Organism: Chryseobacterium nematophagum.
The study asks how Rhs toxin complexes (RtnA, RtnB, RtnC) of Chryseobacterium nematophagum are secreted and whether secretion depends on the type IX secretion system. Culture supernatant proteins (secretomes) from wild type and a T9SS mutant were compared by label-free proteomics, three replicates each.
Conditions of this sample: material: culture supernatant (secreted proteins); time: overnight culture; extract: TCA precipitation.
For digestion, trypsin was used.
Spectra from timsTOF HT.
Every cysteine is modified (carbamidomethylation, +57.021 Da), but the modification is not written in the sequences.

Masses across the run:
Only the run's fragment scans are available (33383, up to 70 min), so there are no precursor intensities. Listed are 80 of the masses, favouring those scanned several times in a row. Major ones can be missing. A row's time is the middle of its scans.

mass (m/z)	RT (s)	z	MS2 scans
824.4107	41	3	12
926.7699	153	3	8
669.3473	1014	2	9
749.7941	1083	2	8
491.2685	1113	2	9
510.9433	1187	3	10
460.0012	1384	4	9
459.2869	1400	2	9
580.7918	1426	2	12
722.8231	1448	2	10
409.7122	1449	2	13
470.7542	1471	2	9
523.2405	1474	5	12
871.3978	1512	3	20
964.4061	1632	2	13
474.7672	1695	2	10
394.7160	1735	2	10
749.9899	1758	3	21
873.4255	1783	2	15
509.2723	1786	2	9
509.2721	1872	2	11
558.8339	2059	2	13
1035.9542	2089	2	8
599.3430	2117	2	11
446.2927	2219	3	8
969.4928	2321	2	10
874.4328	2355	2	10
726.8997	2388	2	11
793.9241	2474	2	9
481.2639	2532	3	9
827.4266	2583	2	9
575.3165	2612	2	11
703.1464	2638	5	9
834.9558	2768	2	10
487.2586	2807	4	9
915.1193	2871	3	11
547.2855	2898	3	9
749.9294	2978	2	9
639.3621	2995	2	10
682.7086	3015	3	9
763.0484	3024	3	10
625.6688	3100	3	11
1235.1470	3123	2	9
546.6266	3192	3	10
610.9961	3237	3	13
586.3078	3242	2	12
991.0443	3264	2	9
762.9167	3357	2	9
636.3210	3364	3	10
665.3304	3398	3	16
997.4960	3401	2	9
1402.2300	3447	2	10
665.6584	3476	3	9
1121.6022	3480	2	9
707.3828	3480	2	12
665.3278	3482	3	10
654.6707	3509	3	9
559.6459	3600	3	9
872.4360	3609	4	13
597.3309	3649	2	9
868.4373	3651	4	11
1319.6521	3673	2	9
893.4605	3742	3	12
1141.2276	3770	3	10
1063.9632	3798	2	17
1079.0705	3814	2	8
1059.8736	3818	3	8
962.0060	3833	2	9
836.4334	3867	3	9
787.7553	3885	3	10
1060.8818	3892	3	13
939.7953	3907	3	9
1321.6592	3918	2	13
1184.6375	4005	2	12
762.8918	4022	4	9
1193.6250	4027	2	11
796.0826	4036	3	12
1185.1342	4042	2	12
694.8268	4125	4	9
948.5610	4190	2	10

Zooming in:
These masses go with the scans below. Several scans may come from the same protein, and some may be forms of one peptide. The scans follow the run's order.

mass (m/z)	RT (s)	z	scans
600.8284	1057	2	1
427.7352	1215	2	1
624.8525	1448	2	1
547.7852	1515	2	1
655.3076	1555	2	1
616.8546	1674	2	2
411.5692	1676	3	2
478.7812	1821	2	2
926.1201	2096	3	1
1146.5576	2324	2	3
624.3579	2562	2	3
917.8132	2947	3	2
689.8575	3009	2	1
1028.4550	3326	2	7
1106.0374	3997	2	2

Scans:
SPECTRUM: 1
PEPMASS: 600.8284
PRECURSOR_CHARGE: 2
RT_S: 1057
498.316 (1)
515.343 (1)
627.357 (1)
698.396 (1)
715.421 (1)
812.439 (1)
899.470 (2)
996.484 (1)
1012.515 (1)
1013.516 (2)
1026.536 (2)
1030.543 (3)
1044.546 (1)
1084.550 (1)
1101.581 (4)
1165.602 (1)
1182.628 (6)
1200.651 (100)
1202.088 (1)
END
Likeliest peptide: VANSNAEALRR (prob. 99%)
From: Aspartate carbamoyltransferase (pyrB, A0A3M7LCR2)
Peak labels: 1200.651 (p) | 1101.581 (y10) | 1030.543 (y9) | 1013.516 (y9-NH3) | 1026.536 (b10) | 899.470 (y8-NH3) | 1084.550 (y10-NH3) | 812.439 (y7-NH3) | 627.357 (y5-NH3) | 698.396 (y6-NH3) | 498.316 (y4-NH3) | 715.421 (y6) | 515.343 (y4)

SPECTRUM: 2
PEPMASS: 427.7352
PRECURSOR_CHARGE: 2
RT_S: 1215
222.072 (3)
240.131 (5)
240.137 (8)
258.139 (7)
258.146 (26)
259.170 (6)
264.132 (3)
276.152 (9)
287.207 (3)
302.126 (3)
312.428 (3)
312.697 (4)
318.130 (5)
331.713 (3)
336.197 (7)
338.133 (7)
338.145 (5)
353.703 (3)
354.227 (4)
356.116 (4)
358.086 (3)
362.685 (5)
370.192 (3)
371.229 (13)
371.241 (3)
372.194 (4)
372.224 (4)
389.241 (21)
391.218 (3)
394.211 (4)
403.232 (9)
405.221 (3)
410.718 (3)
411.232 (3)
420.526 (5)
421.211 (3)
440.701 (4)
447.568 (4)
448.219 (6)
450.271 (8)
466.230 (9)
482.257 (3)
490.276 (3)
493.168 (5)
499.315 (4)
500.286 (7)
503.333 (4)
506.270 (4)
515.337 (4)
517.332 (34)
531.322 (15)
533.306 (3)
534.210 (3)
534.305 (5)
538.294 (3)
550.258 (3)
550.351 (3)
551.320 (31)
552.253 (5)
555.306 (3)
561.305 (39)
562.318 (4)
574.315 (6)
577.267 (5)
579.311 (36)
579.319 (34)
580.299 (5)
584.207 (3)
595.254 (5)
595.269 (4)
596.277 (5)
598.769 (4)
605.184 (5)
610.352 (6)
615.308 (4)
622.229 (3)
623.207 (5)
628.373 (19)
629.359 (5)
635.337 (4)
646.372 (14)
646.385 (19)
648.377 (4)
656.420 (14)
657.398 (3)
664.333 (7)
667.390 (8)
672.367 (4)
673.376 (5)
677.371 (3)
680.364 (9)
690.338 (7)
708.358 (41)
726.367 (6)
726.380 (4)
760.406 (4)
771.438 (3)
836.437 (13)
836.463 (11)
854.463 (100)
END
Likeliest peptide: (pyro)-QPEKLEK (prob. 99%)
From: NUDIX domain-containing protein (D1632_07910, A0A3M7LDI6)
Peak labels: 854.463 (p) | 708.358 (b6) | 561.305 (b5-H2O) | 579.311 (b5) | 517.332 (y4) | 551.320 (a5) | 258.146 (y2-H2O) | 389.241 (y3) | 628.373 (y5-H2O) | 646.372 (y5) | 371.229 (y3-H2O) | 276.152 (y2) | 466.230 (b4) | 690.338 (b6-H2O) | 338.133 (b3) | 448.219 (b4-H2O) | 259.170 (y4++) | 629.359 (y5-NH3) | 499.315 (y4-H2O) | 372.224 (y6++)

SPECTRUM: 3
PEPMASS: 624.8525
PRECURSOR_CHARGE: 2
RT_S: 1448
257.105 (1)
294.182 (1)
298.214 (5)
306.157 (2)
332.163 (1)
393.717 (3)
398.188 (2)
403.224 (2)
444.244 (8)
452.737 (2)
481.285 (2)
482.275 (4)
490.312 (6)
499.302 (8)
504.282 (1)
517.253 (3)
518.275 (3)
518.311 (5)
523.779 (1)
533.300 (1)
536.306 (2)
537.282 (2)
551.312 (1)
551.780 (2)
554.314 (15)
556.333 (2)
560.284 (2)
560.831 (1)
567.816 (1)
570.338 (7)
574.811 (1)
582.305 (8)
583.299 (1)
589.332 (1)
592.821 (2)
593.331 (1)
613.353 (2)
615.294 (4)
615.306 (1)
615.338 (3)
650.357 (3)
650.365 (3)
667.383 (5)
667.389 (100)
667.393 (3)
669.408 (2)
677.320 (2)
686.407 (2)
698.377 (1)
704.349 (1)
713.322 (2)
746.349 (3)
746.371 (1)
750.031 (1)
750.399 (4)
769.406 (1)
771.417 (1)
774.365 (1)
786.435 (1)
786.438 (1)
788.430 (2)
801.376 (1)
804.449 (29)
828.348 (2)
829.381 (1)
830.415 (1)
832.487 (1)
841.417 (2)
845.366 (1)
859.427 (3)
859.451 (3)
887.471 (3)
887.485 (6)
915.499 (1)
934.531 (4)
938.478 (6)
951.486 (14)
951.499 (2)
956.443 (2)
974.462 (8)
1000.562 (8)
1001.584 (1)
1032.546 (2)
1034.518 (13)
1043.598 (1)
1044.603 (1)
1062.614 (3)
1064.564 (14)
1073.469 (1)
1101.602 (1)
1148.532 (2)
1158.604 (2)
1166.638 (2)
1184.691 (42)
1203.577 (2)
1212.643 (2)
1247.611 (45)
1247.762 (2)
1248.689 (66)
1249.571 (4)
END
Likeliest peptide: AIIM(ox)HPAPINR (prob. 99%)
From: Aspartate carbamoyltransferase (pyrB, A0A3M7LCR2)
Peak labels: 667.389 (y6) | 1248.689 (p) | 804.449 (y7) | 554.314 (a5) | 951.486 (y8) | 1064.564 (y9) | 499.302 (y4) | 582.305 (b5) | 570.338 (y5) | 887.485 (y8-CH4SO) | 518.311 (b5-CH4SO) | 298.214 (b3) | 750.399 (b7) | 482.275 (y4-NH3) | 650.365 (y6-NH3) | 306.157 (internal HPA) | 398.188 (internal IM(ox)H) | 589.332 (y10++)
Probable co-eluting peptide: FKDLGEEHFK, charge 2, m/z 625.32; its peaks: 294.182 (y2) | 504.282 (b4) | 560.284 (y4) | 746.349 (y6) | 974.462 (y8)

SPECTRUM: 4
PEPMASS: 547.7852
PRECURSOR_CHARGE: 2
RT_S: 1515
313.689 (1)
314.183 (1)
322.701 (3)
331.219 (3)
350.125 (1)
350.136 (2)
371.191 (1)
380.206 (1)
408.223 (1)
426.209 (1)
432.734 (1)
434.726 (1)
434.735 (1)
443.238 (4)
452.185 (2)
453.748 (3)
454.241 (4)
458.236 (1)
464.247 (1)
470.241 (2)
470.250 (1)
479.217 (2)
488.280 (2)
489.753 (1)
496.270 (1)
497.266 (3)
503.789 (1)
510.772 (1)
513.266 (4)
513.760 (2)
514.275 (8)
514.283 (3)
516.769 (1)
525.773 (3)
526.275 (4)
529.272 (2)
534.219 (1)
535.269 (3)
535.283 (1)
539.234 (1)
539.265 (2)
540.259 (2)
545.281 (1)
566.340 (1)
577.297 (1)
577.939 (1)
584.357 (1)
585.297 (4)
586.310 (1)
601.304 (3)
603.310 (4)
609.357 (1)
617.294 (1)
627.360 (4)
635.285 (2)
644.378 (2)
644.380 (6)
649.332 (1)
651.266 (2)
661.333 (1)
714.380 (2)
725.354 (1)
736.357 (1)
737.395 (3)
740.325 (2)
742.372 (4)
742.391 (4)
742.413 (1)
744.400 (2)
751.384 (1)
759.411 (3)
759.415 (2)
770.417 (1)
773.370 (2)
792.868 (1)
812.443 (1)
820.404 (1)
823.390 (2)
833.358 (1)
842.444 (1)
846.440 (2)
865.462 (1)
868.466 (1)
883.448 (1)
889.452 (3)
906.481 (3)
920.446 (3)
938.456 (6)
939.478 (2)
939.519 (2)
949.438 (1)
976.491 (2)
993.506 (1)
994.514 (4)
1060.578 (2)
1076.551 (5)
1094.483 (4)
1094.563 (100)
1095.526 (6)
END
Likeliest peptide: TSFDLAERR (prob. 99%)
From: Aspartate carbamoyltransferase (pyrB, A0A3M7LCR2)
Peak labels: 1094.563 (p) | 514.275 (y4-NH3) | 644.380 (y5) | 627.360 (y5-NH3) | 742.391 (y6-NH3) | 443.238 (y3-NH3) | 759.411 (y6) | 889.452 (y7-NH3) | 322.701 (y5++) | 906.481 (y7) | 497.266 (y8++) | 920.446 (b8) | 331.219 (y2) | 453.748 (y7++) | 539.265 (p-NH3++) | 976.491 (y8-NH3) | 617.294 (b6-H2O) | 993.506 (y8) | 380.206 (y6++) | 314.183 (y5-NH3++) | 313.689 (y5-H2O++)

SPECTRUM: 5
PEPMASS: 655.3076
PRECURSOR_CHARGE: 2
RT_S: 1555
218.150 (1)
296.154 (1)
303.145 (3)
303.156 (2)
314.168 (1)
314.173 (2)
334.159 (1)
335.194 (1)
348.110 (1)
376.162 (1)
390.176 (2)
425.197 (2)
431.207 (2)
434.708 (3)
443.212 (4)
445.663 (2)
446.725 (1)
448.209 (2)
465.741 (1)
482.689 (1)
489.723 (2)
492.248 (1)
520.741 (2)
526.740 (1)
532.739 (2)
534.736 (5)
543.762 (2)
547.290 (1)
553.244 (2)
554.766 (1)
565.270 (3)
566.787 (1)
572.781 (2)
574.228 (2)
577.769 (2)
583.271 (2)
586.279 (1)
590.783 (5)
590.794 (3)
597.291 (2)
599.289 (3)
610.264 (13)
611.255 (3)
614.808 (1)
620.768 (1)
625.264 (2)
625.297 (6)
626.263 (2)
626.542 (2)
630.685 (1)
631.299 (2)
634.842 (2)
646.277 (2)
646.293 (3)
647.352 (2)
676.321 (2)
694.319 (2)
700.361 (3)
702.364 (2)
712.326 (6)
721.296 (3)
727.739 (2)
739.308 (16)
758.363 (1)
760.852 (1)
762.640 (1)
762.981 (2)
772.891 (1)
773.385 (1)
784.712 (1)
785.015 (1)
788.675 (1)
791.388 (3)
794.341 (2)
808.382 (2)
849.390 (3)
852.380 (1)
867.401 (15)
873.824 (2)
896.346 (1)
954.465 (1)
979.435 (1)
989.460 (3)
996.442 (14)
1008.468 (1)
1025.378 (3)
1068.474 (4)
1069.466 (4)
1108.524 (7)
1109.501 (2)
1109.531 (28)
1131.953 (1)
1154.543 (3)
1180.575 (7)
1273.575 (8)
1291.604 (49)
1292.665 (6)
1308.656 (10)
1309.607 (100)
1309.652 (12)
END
Likeliest peptide: EALEKEGYSFH (prob. 99%)
From: Aspartate carbamoyltransferase (pyrB, A0A3M7LCR2)
Peak labels: 1309.607 (p) | 1109.531 (y9) | 739.308 (y6) | 867.401 (y7) | 996.442 (y8) | 610.264 (y5) | 1180.575 (y10) | 590.783 (y10++) | 443.212 (b4) | 721.296 (y6-H2O) | 700.361 (b6) | 989.460 (b9-H2O) | 646.293 (p-H2O++) | 303.145 (y2) | 849.390 (y7-H2O) | 1154.543 (b10) | 390.176 (y3) | 314.173 (b3) | 577.769 (b10++) | 425.197 (b4-H2O) | 553.244 (y4) | 489.723 (y8-H2O++) | 979.435 (y8-NH3)

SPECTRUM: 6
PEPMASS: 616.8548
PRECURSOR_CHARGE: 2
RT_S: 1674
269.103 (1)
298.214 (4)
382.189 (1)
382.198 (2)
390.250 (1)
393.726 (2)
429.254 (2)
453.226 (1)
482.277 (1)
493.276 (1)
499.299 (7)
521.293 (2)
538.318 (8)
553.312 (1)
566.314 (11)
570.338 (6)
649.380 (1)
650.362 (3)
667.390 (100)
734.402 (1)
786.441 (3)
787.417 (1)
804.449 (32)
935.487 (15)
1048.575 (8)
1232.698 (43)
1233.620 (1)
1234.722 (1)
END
Against scan 3, this peptide measures about 16.00 Da lighter. Recurring here: that scan's b3, y4, y5, y6 and y7. Shifted by that mass: that scan's b5 to 566.314, b7 to 734.402, y8 to 935.487, y9 to 1048.575.
Likeliest peptide: AIIMHPAPINR (prob. 99%)
From: Aspartate carbamoyltransferase (pyrB, A0A3M7LCR2)
Peak labels: 667.390 (y6) | 1232.698 (p) | 804.449 (y7) | 935.487 (y8) | 566.314 (b5) | 538.318 (a5) | 1048.575 (y9) | 499.299 (y4) | 570.338 (y5) | 298.214 (b3) | 650.362 (y6-NH3) | 429.254 (b4) | 482.277 (y4-NH3) | 382.189 (internal IMH) | 734.402 (b7) | 553.312 (y5-NH3) | 787.417 (y7-NH3) | 493.276 (internal PAPIN)

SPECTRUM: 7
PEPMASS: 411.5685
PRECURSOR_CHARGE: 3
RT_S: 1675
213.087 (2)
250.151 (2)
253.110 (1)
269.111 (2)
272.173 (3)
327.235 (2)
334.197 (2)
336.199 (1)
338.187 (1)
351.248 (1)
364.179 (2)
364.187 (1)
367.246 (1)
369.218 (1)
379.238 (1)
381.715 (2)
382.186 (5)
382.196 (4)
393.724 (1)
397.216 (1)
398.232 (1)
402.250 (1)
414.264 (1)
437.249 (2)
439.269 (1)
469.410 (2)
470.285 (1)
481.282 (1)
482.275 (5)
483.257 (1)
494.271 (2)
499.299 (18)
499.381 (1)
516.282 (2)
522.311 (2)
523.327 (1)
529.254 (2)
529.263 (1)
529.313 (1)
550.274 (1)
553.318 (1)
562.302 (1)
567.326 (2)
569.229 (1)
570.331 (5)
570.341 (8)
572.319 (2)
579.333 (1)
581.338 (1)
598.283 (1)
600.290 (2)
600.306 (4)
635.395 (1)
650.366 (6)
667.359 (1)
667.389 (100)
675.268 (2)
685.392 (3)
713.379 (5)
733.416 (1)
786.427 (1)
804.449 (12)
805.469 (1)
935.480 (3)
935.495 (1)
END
The same neutral mass as scan 6, in a different charge state and at about the same time. The peaks in common include that scan's y4, y5, y6, y7 and y8.
Likeliest peptide: AIIMHPAPINR (prob. 99%)
From: Aspartate carbamoyltransferase (pyrB, A0A3M7LCR2)
Peak labels: 667.389 (y6) | 499.299 (y4) | 804.449 (y7) | 650.366 (y6-NH3) | 570.331 (y5) | 482.275 (y4-NH3) | 334.197 (y6++) | 250.151 (y4++) | 516.282 (y9-NH3++) | 935.495 (y8) | 581.338 (y10++) | 553.318 (y5-NH3) | 402.250 (y3)

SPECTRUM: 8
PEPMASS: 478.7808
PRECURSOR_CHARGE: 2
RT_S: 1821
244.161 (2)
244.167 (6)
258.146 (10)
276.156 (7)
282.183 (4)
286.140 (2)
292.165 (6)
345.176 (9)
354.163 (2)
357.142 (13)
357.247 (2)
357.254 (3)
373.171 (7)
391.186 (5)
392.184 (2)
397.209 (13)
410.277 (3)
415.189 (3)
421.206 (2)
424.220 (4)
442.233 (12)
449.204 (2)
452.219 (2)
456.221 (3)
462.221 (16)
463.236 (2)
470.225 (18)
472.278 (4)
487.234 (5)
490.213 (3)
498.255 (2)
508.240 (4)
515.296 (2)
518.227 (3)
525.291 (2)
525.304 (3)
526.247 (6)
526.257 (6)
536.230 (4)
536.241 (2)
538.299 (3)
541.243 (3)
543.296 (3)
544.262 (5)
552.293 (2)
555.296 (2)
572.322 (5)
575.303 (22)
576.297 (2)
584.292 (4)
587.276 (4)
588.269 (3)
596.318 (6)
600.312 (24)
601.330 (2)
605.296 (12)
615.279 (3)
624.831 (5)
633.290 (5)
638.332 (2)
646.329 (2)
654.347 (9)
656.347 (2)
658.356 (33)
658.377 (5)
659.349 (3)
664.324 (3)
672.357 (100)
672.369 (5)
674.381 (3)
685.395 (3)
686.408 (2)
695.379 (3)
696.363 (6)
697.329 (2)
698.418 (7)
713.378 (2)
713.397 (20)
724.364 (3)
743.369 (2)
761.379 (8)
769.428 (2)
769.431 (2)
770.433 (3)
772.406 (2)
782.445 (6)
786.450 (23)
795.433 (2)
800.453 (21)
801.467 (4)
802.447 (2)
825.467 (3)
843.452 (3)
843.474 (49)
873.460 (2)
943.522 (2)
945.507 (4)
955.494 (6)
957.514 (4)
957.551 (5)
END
Likeliest peptide: LGKWDLPK (prob. 99%)
From: NUDIX domain-containing protein (D1632_07910, A0A3M7LDI6)
Peak labels: 843.474 (y7) | 658.356 (y5) | 600.312 (b5) | 786.450 (y6) | 713.397 (b6) | 397.209 (b7-NH3++) | 244.167 (y2) | 696.363 (b6-NH3) | 572.322 (a5) | 472.278 (y4) | 282.183 (b3-NH3) | 825.467 (y7-H2O) | 695.379 (b6-H2O) | 543.296 (internal KWDL) | 769.428 (y6-NH3) | 357.247 (y3)

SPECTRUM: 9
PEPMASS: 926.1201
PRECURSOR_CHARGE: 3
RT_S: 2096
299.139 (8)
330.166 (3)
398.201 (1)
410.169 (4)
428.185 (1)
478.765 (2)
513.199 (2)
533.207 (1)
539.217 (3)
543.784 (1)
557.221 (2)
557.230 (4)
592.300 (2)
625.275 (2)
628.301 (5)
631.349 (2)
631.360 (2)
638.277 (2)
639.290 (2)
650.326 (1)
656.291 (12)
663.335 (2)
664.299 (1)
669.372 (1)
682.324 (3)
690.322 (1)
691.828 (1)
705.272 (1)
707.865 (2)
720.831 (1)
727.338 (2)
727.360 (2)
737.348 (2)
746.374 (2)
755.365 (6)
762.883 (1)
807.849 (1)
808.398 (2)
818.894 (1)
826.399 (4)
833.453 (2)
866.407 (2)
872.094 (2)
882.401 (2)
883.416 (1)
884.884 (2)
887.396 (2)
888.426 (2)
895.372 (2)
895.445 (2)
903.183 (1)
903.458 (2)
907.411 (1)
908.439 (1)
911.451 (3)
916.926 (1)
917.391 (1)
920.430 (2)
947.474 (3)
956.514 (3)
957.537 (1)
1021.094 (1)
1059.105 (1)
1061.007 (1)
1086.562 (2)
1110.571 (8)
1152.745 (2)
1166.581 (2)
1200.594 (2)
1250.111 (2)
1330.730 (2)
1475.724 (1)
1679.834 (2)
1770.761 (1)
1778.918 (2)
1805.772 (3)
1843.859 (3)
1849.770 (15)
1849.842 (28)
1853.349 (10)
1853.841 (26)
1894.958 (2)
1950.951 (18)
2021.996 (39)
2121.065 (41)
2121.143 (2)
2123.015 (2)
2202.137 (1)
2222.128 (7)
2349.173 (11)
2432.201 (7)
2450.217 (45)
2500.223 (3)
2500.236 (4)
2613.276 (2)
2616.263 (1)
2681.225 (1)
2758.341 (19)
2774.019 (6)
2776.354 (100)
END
Likeliest peptide: YYTEVVAGDNHLITDEPIDKGGQNK (prob. 99%)
From: OsmC family peroxiredoxin (D1632_15315, A0A3M7LA79)
Peak labels: 2776.354 (p) | 2450.217 (y23) | 2121.065 (y20) | 2021.996 (y19) | 1950.951 (y18) | 656.291 (b5) | 2349.173 (y22) | 299.139 (a2) | 1110.571 (y21++) | 2432.201 (y23-H2O) | 755.365 (b6) | 628.301 (a5) | 410.169 (b3-H2O) | 826.399 (b7) | 956.514 (y9) | 539.217 (b4-H2O) | 947.474 (y17++) | 330.166 (internal TEV) | 1778.918 (y16) | 746.374 (y7) | 631.349 (y6) | 808.398 (b7-H2O) | 737.348 (b6-H2O) | 1200.594 (y11) | 707.865 (y13++) | 557.221 (b4) | 1250.111 (b23-NH3++) | 638.277 (b5-H2O) | 2613.276 (y24) | 1166.581 (y22-NH3++) | 920.430 (p-NH3+++) | 478.765 (y9++) | 625.275 (b11++) | 883.416 (b8) | 1475.724 (b13) | 2202.137 (y21-H2O) | 428.185 (b3)

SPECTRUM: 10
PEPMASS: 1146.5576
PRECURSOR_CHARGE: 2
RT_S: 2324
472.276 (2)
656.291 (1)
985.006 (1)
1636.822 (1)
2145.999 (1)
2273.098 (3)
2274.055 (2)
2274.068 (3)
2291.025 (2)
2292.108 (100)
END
Against scan 9, this peptide measures about 484.24 Da lighter. The peaks in common include scan 9's b5. Moved by the same mass: scan 9's y9 to 472.276 (y4 here), y20 to 1636.822 (y15 here).
Likeliest peptide: YYTEVVAGDNHLITDEPIDK (prob. 60%) / other (prob. 40%)
From: OsmC family peroxiredoxin (D1632_15315, A0A3M7LA79), if the peptide is right
Peak labels: 2292.108 (p) | 472.276 (y4) | 1636.822 (y15) | 656.291 (b5) | 2145.999 (b19)

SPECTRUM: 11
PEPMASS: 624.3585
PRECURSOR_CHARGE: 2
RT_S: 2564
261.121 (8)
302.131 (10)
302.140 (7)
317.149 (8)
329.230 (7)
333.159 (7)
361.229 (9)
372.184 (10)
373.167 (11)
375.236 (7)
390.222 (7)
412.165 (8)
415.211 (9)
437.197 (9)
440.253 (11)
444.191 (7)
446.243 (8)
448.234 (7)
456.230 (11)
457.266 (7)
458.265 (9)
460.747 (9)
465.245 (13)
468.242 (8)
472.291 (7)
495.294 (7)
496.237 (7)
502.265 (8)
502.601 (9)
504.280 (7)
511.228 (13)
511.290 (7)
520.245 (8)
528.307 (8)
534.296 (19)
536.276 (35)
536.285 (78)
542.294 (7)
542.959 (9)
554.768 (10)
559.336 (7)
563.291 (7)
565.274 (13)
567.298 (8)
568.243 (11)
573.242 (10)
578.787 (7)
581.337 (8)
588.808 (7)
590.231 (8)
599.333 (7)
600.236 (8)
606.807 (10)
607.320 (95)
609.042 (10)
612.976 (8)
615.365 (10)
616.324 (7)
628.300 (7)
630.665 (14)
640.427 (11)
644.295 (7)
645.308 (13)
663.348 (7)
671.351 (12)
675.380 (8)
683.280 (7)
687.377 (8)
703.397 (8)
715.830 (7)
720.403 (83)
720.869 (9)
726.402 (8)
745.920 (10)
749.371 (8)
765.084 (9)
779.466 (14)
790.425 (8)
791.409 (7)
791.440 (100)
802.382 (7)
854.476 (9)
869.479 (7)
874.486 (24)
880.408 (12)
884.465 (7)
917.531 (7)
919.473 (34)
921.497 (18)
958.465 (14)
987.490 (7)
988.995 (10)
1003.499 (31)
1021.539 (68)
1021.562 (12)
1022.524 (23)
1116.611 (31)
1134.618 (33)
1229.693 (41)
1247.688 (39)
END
Likeliest peptide: ILTEALAFANGK (prob. 99%)
From: Aspartate carbamoyltransferase (pyrB, A0A3M7LCR2)
Peak labels: 791.440 (y8) | 607.320 (y6) | 720.403 (y7) | 536.285 (y5) | 1021.539 (y10) | 1134.618 (y11) | 1116.611 (y11-H2O) | 372.184 (y4-NH3) | 460.747 (y9++) | 528.307 (b5) | 502.265 (y10-H2O++) | 333.159 (internal FAN) | 457.266 (b4)

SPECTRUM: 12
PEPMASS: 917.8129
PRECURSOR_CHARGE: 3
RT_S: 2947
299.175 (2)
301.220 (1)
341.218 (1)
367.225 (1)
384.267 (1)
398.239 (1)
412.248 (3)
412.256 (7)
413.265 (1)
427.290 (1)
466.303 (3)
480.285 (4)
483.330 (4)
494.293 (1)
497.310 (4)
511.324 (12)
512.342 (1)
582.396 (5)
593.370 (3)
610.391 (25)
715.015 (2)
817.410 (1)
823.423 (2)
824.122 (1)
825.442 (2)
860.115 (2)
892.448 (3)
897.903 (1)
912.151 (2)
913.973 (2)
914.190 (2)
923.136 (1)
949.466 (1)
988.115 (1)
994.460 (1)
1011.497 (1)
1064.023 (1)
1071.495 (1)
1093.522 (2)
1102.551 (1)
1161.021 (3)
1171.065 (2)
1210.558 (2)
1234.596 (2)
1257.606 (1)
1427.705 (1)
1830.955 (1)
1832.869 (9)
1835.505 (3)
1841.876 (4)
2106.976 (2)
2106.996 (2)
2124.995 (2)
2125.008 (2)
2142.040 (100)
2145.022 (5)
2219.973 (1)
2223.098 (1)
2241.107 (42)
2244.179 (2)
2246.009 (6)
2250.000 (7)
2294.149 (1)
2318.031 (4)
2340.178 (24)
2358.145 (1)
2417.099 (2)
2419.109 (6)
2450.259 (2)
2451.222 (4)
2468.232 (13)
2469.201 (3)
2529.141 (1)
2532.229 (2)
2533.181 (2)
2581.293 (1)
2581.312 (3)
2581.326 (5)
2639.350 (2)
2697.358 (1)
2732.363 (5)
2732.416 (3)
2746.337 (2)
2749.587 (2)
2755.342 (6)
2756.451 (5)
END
Likeliest peptide: LGLQVVPFDAANSSVNKGESLYDTVK (prob. 90%)
From: Aspartate carbamoyltransferase (pyrB, A0A3M7LCR2)
Peak labels: 2142.040 (y20) | 2241.107 (y21) | 610.391 (b6) | 2340.178 (y22) | 2468.232 (y23) | 511.324 (b5) | 412.256 (b4) | 582.396 (a6) | 2451.222 (y23-NH3) | 483.330 (a5) | 2581.312 (y24) | 593.370 (b6-NH3) | 2125.008 (y20-NH3) | 825.442 (y7) | 398.239 (internal GLQV) | 949.466 (y18++) | 341.218 (internal LQV) | 494.293 (b5-NH3) | 2223.098 (y21-H2O) | 1011.497 (y9)

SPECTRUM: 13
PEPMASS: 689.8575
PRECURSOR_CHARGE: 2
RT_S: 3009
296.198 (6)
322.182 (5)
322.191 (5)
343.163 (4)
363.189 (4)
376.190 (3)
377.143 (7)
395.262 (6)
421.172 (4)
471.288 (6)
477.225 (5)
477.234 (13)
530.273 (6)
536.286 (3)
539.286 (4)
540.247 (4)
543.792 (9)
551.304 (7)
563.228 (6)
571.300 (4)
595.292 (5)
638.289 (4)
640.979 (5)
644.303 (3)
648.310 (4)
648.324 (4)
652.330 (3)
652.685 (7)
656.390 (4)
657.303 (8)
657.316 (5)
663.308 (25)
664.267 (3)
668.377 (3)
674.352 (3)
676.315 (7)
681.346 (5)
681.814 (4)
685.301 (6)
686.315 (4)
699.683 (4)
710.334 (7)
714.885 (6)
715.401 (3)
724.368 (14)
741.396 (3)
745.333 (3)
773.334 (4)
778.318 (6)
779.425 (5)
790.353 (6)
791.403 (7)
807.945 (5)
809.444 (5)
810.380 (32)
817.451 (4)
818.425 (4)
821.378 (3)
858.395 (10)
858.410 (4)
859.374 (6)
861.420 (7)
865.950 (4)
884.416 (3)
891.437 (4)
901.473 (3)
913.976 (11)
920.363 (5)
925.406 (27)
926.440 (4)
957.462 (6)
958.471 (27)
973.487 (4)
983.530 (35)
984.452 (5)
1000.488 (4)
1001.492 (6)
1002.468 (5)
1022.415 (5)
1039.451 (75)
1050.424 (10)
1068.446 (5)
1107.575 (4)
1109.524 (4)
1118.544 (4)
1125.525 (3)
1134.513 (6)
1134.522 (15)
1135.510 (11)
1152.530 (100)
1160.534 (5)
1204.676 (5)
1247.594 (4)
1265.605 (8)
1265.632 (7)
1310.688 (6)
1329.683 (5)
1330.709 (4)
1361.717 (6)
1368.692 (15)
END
Likeliest peptide: LIINDFWNTKN(deam) (prob. 95%)
From: NUDIX domain-containing protein (D1632_07910, A0A3M7LDI6)
Peak labels: 1152.530 (y9) | 1039.451 (y8) | 810.380 (y6) | 925.406 (y7) | 663.308 (y5) | 1134.522 (y9-H2O) | 477.234 (y4) | 1135.510 (y9-NH3) | 1265.605 (y10) | 377.143 (internal NDF) | 563.228 (internal NDFW) | 530.273 (internal WNTK) | 681.346 (p-NH3++) | 1022.415 (y8-NH3) | 343.163 (internal IND) | 1247.594 (y10-H2O) | 363.189 (y3)

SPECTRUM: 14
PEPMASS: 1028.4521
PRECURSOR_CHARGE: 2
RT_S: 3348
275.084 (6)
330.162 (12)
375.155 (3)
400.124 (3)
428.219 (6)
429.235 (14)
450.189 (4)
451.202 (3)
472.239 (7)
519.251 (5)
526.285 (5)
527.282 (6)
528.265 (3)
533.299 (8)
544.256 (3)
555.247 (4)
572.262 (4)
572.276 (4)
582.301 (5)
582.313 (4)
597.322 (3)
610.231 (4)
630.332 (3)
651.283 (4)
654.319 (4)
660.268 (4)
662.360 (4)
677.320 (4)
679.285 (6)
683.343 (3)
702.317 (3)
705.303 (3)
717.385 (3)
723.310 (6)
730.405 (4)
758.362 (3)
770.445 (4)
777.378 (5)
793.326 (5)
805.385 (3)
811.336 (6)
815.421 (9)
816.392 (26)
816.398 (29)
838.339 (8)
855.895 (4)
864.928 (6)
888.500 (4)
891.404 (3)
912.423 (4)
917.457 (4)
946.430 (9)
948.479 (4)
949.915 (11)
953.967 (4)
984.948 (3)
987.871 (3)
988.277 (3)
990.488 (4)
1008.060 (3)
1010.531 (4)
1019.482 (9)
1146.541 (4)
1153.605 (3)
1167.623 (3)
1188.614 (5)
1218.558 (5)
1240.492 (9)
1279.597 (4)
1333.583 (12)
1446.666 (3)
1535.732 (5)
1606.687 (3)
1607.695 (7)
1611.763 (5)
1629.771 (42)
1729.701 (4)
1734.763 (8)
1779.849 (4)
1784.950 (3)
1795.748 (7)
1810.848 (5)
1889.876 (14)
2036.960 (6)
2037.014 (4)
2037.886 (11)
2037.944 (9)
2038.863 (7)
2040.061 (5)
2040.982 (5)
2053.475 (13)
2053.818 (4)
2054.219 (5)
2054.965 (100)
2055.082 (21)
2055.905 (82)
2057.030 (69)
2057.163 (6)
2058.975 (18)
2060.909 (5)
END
Likeliest peptide: ASYQCLDCLEPFDYFK (prob. 90%)
From: Phenylacetate-CoA oxygenase subunit PaaJ (paaJ, A0A3M7TM73)
Peak labels: 816.392 (y6) | 1333.583 (y10) | 1240.492 (b10) | 1734.763 (y13) | 838.339 (b7) | 723.310 (b6) | 1218.558 (y9) | 610.231 (b5) | 572.276 (y4) | 555.247 (y4-NH3) | 1606.687 (y12) | 705.303 (b6-H2O) | 1446.666 (y11) | 702.317 (y5-NH3)

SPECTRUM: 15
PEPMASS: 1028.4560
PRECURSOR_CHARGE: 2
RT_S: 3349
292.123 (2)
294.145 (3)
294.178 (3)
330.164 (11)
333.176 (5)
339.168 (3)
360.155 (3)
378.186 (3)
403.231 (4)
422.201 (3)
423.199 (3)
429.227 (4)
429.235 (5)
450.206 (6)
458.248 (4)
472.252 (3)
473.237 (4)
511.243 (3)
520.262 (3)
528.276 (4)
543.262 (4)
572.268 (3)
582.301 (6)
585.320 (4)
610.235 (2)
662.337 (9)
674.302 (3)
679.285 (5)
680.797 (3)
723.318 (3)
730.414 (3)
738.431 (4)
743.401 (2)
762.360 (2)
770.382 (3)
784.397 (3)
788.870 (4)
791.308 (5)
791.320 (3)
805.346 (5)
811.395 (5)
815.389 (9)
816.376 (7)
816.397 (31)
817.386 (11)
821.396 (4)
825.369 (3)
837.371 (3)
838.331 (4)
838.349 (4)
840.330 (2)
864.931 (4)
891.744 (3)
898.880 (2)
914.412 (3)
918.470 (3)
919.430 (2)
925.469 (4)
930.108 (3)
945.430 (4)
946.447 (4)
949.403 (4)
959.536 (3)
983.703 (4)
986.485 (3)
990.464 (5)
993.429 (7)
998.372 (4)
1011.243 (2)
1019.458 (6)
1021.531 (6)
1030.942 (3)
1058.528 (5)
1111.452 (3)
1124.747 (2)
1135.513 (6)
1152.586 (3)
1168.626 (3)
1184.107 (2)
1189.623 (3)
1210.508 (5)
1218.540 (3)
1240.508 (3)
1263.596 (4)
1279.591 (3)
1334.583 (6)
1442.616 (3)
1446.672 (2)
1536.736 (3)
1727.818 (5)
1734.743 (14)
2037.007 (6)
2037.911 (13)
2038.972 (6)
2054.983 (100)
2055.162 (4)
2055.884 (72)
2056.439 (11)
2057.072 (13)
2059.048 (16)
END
The same precursor as scan 14 and at about the same time. Shared peaks include scan 14's b6, b7, b10, y4, y6, y9, y11 and y13.
Likeliest peptide: ASYQCLDCLEPFDYFK (prob. 99%)
From: Phenylacetate-CoA oxygenase subunit PaaJ (paaJ, A0A3M7TM73)
Peak labels: 2055.884 (p) | 816.397 (y6) | 1734.743 (y13) | 1019.458 (p-H2O++) | 450.206 (b4) | 1058.528 (y8) | 838.331 (b7) | 949.403 (y14++) | 945.430 (y7) | 998.372 (b8) | 1240.508 (b10) | 294.178 (y2) | 422.201 (a4) | 1111.452 (b9) | 1218.540 (y9) | 572.268 (y4) | 723.318 (b6) | 294.145 (a3) | 610.235 (b5) | 1446.672 (y11)
Probable co-eluting peptide: GGGAYICGEETALLESLEGK, charge 2, m/z 1027.49; its peaks: 333.176 (y3) | 662.337 (y6) | 679.285 (b7) | 959.536 (y9)

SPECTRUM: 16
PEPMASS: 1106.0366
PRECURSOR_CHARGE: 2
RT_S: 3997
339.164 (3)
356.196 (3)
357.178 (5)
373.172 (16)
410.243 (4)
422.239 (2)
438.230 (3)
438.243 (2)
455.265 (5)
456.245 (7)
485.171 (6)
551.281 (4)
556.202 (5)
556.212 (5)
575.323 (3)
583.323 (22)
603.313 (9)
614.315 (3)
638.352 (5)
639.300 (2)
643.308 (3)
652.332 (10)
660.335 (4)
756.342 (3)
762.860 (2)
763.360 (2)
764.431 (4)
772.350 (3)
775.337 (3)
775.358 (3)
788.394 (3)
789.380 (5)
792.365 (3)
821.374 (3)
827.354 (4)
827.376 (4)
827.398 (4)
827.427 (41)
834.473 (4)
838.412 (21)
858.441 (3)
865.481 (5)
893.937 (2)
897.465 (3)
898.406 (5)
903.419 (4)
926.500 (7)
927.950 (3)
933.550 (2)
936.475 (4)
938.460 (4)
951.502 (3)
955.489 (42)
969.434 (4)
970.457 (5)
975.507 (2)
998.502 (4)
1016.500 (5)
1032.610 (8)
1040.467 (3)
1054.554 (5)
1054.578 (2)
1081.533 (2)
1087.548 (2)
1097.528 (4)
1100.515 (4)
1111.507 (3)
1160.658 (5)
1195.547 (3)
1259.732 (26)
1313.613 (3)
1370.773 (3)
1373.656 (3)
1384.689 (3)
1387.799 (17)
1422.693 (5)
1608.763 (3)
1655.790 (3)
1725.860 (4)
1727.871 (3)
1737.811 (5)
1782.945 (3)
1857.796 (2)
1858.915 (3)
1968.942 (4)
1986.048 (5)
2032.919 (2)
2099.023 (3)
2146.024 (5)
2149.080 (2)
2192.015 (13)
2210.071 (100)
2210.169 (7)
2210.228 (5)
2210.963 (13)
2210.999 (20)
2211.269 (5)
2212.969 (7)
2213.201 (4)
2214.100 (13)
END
Likeliest peptide: ELNVFGENIDEIWTEFQK (prob. 99%)
From: NUDIX domain-containing protein (D1632_07910, A0A3M7LDI6)
Peak labels: 838.412 (y6) | 652.332 (y5) | 603.313 (b5) | 456.245 (b4) | 1737.811 (y14-H2O) | 1016.500 (b9) | 1422.693 (y11) | 357.178 (b3) | 789.380 (b7) | 551.281 (y4) | 998.502 (b9-H2O) | 903.419 (b8) | 1097.528 (p-NH3++) | 660.335 (b6) | 1968.942 (y16) | 1608.763 (y13) | 1373.656 (b12) | 339.164 (b3-H2O) | 772.350 (b7-NH3) | 951.502 (y7) | 821.374 (y6-NH3) | 575.323 (a5) | 643.308 (b6-NH3) | 438.230 (b4-H2O) | 927.950 (y15++) | 1195.547 (y9) | 422.239 (y3)

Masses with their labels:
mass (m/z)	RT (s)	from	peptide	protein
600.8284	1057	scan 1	VANSNAEALRR	pyrB
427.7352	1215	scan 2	(pyro)-QPEKLEK	NUDIX domain-containing protein (A0A3M7LDI6)
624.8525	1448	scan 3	AIIM(ox)HPAPINR	pyrB
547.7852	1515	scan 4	TSFDLAERR	pyrB
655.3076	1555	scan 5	EALEKEGYSFH	pyrB
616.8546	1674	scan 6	AIIMHPAPINR	pyrB
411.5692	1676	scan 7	AIIMHPAPINR	pyrB
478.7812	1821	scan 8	LGKWDLPK	NUDIX domain-containing protein (A0A3M7LDI6)
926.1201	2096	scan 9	YYTEVVAGDNHLITDEPIDKGGQNK	OsmC family peroxiredoxin (A0A3M7LA79)
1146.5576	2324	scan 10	YYTEVVAGDNHLITDEPIDK (uncertain)	OsmC family peroxiredoxin (A0A3M7LA79), if the peptide is right
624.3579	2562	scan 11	ILTEALAFANGK	pyrB
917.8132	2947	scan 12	LGLQVVPFDAANSSVNKGESLYDTVK	pyrB
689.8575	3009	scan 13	LIINDFWNTKN(deam)	NUDIX domain-containing protein (A0A3M7LDI6)
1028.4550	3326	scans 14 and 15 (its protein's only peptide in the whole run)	ASYQCLDCLEPFDYFK	paaJ (rests on one peptide)
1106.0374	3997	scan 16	ELNVFGENIDEIWTEFQK	NUDIX domain-containing protein (A0A3M7LDI6)

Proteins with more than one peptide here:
- Scans 1, 3, 4, 5, 6, 7, 11 and 12: 6 peptides of Aspartate carbamoyltransferase (pyrB, A0A3M7LCR2). These scans cover residues 15-26, 49-83, 157-167, 243-253 and 286-296 of its 296 residues.
- Scans 2, 8, 13 and 16: 4 peptides of NUDIX domain-containing protein (D1632_07910, A0A3M7LDI6). These scans cover residues 16-22, 46-63, 88-95 and 192-202 of its 202 residues.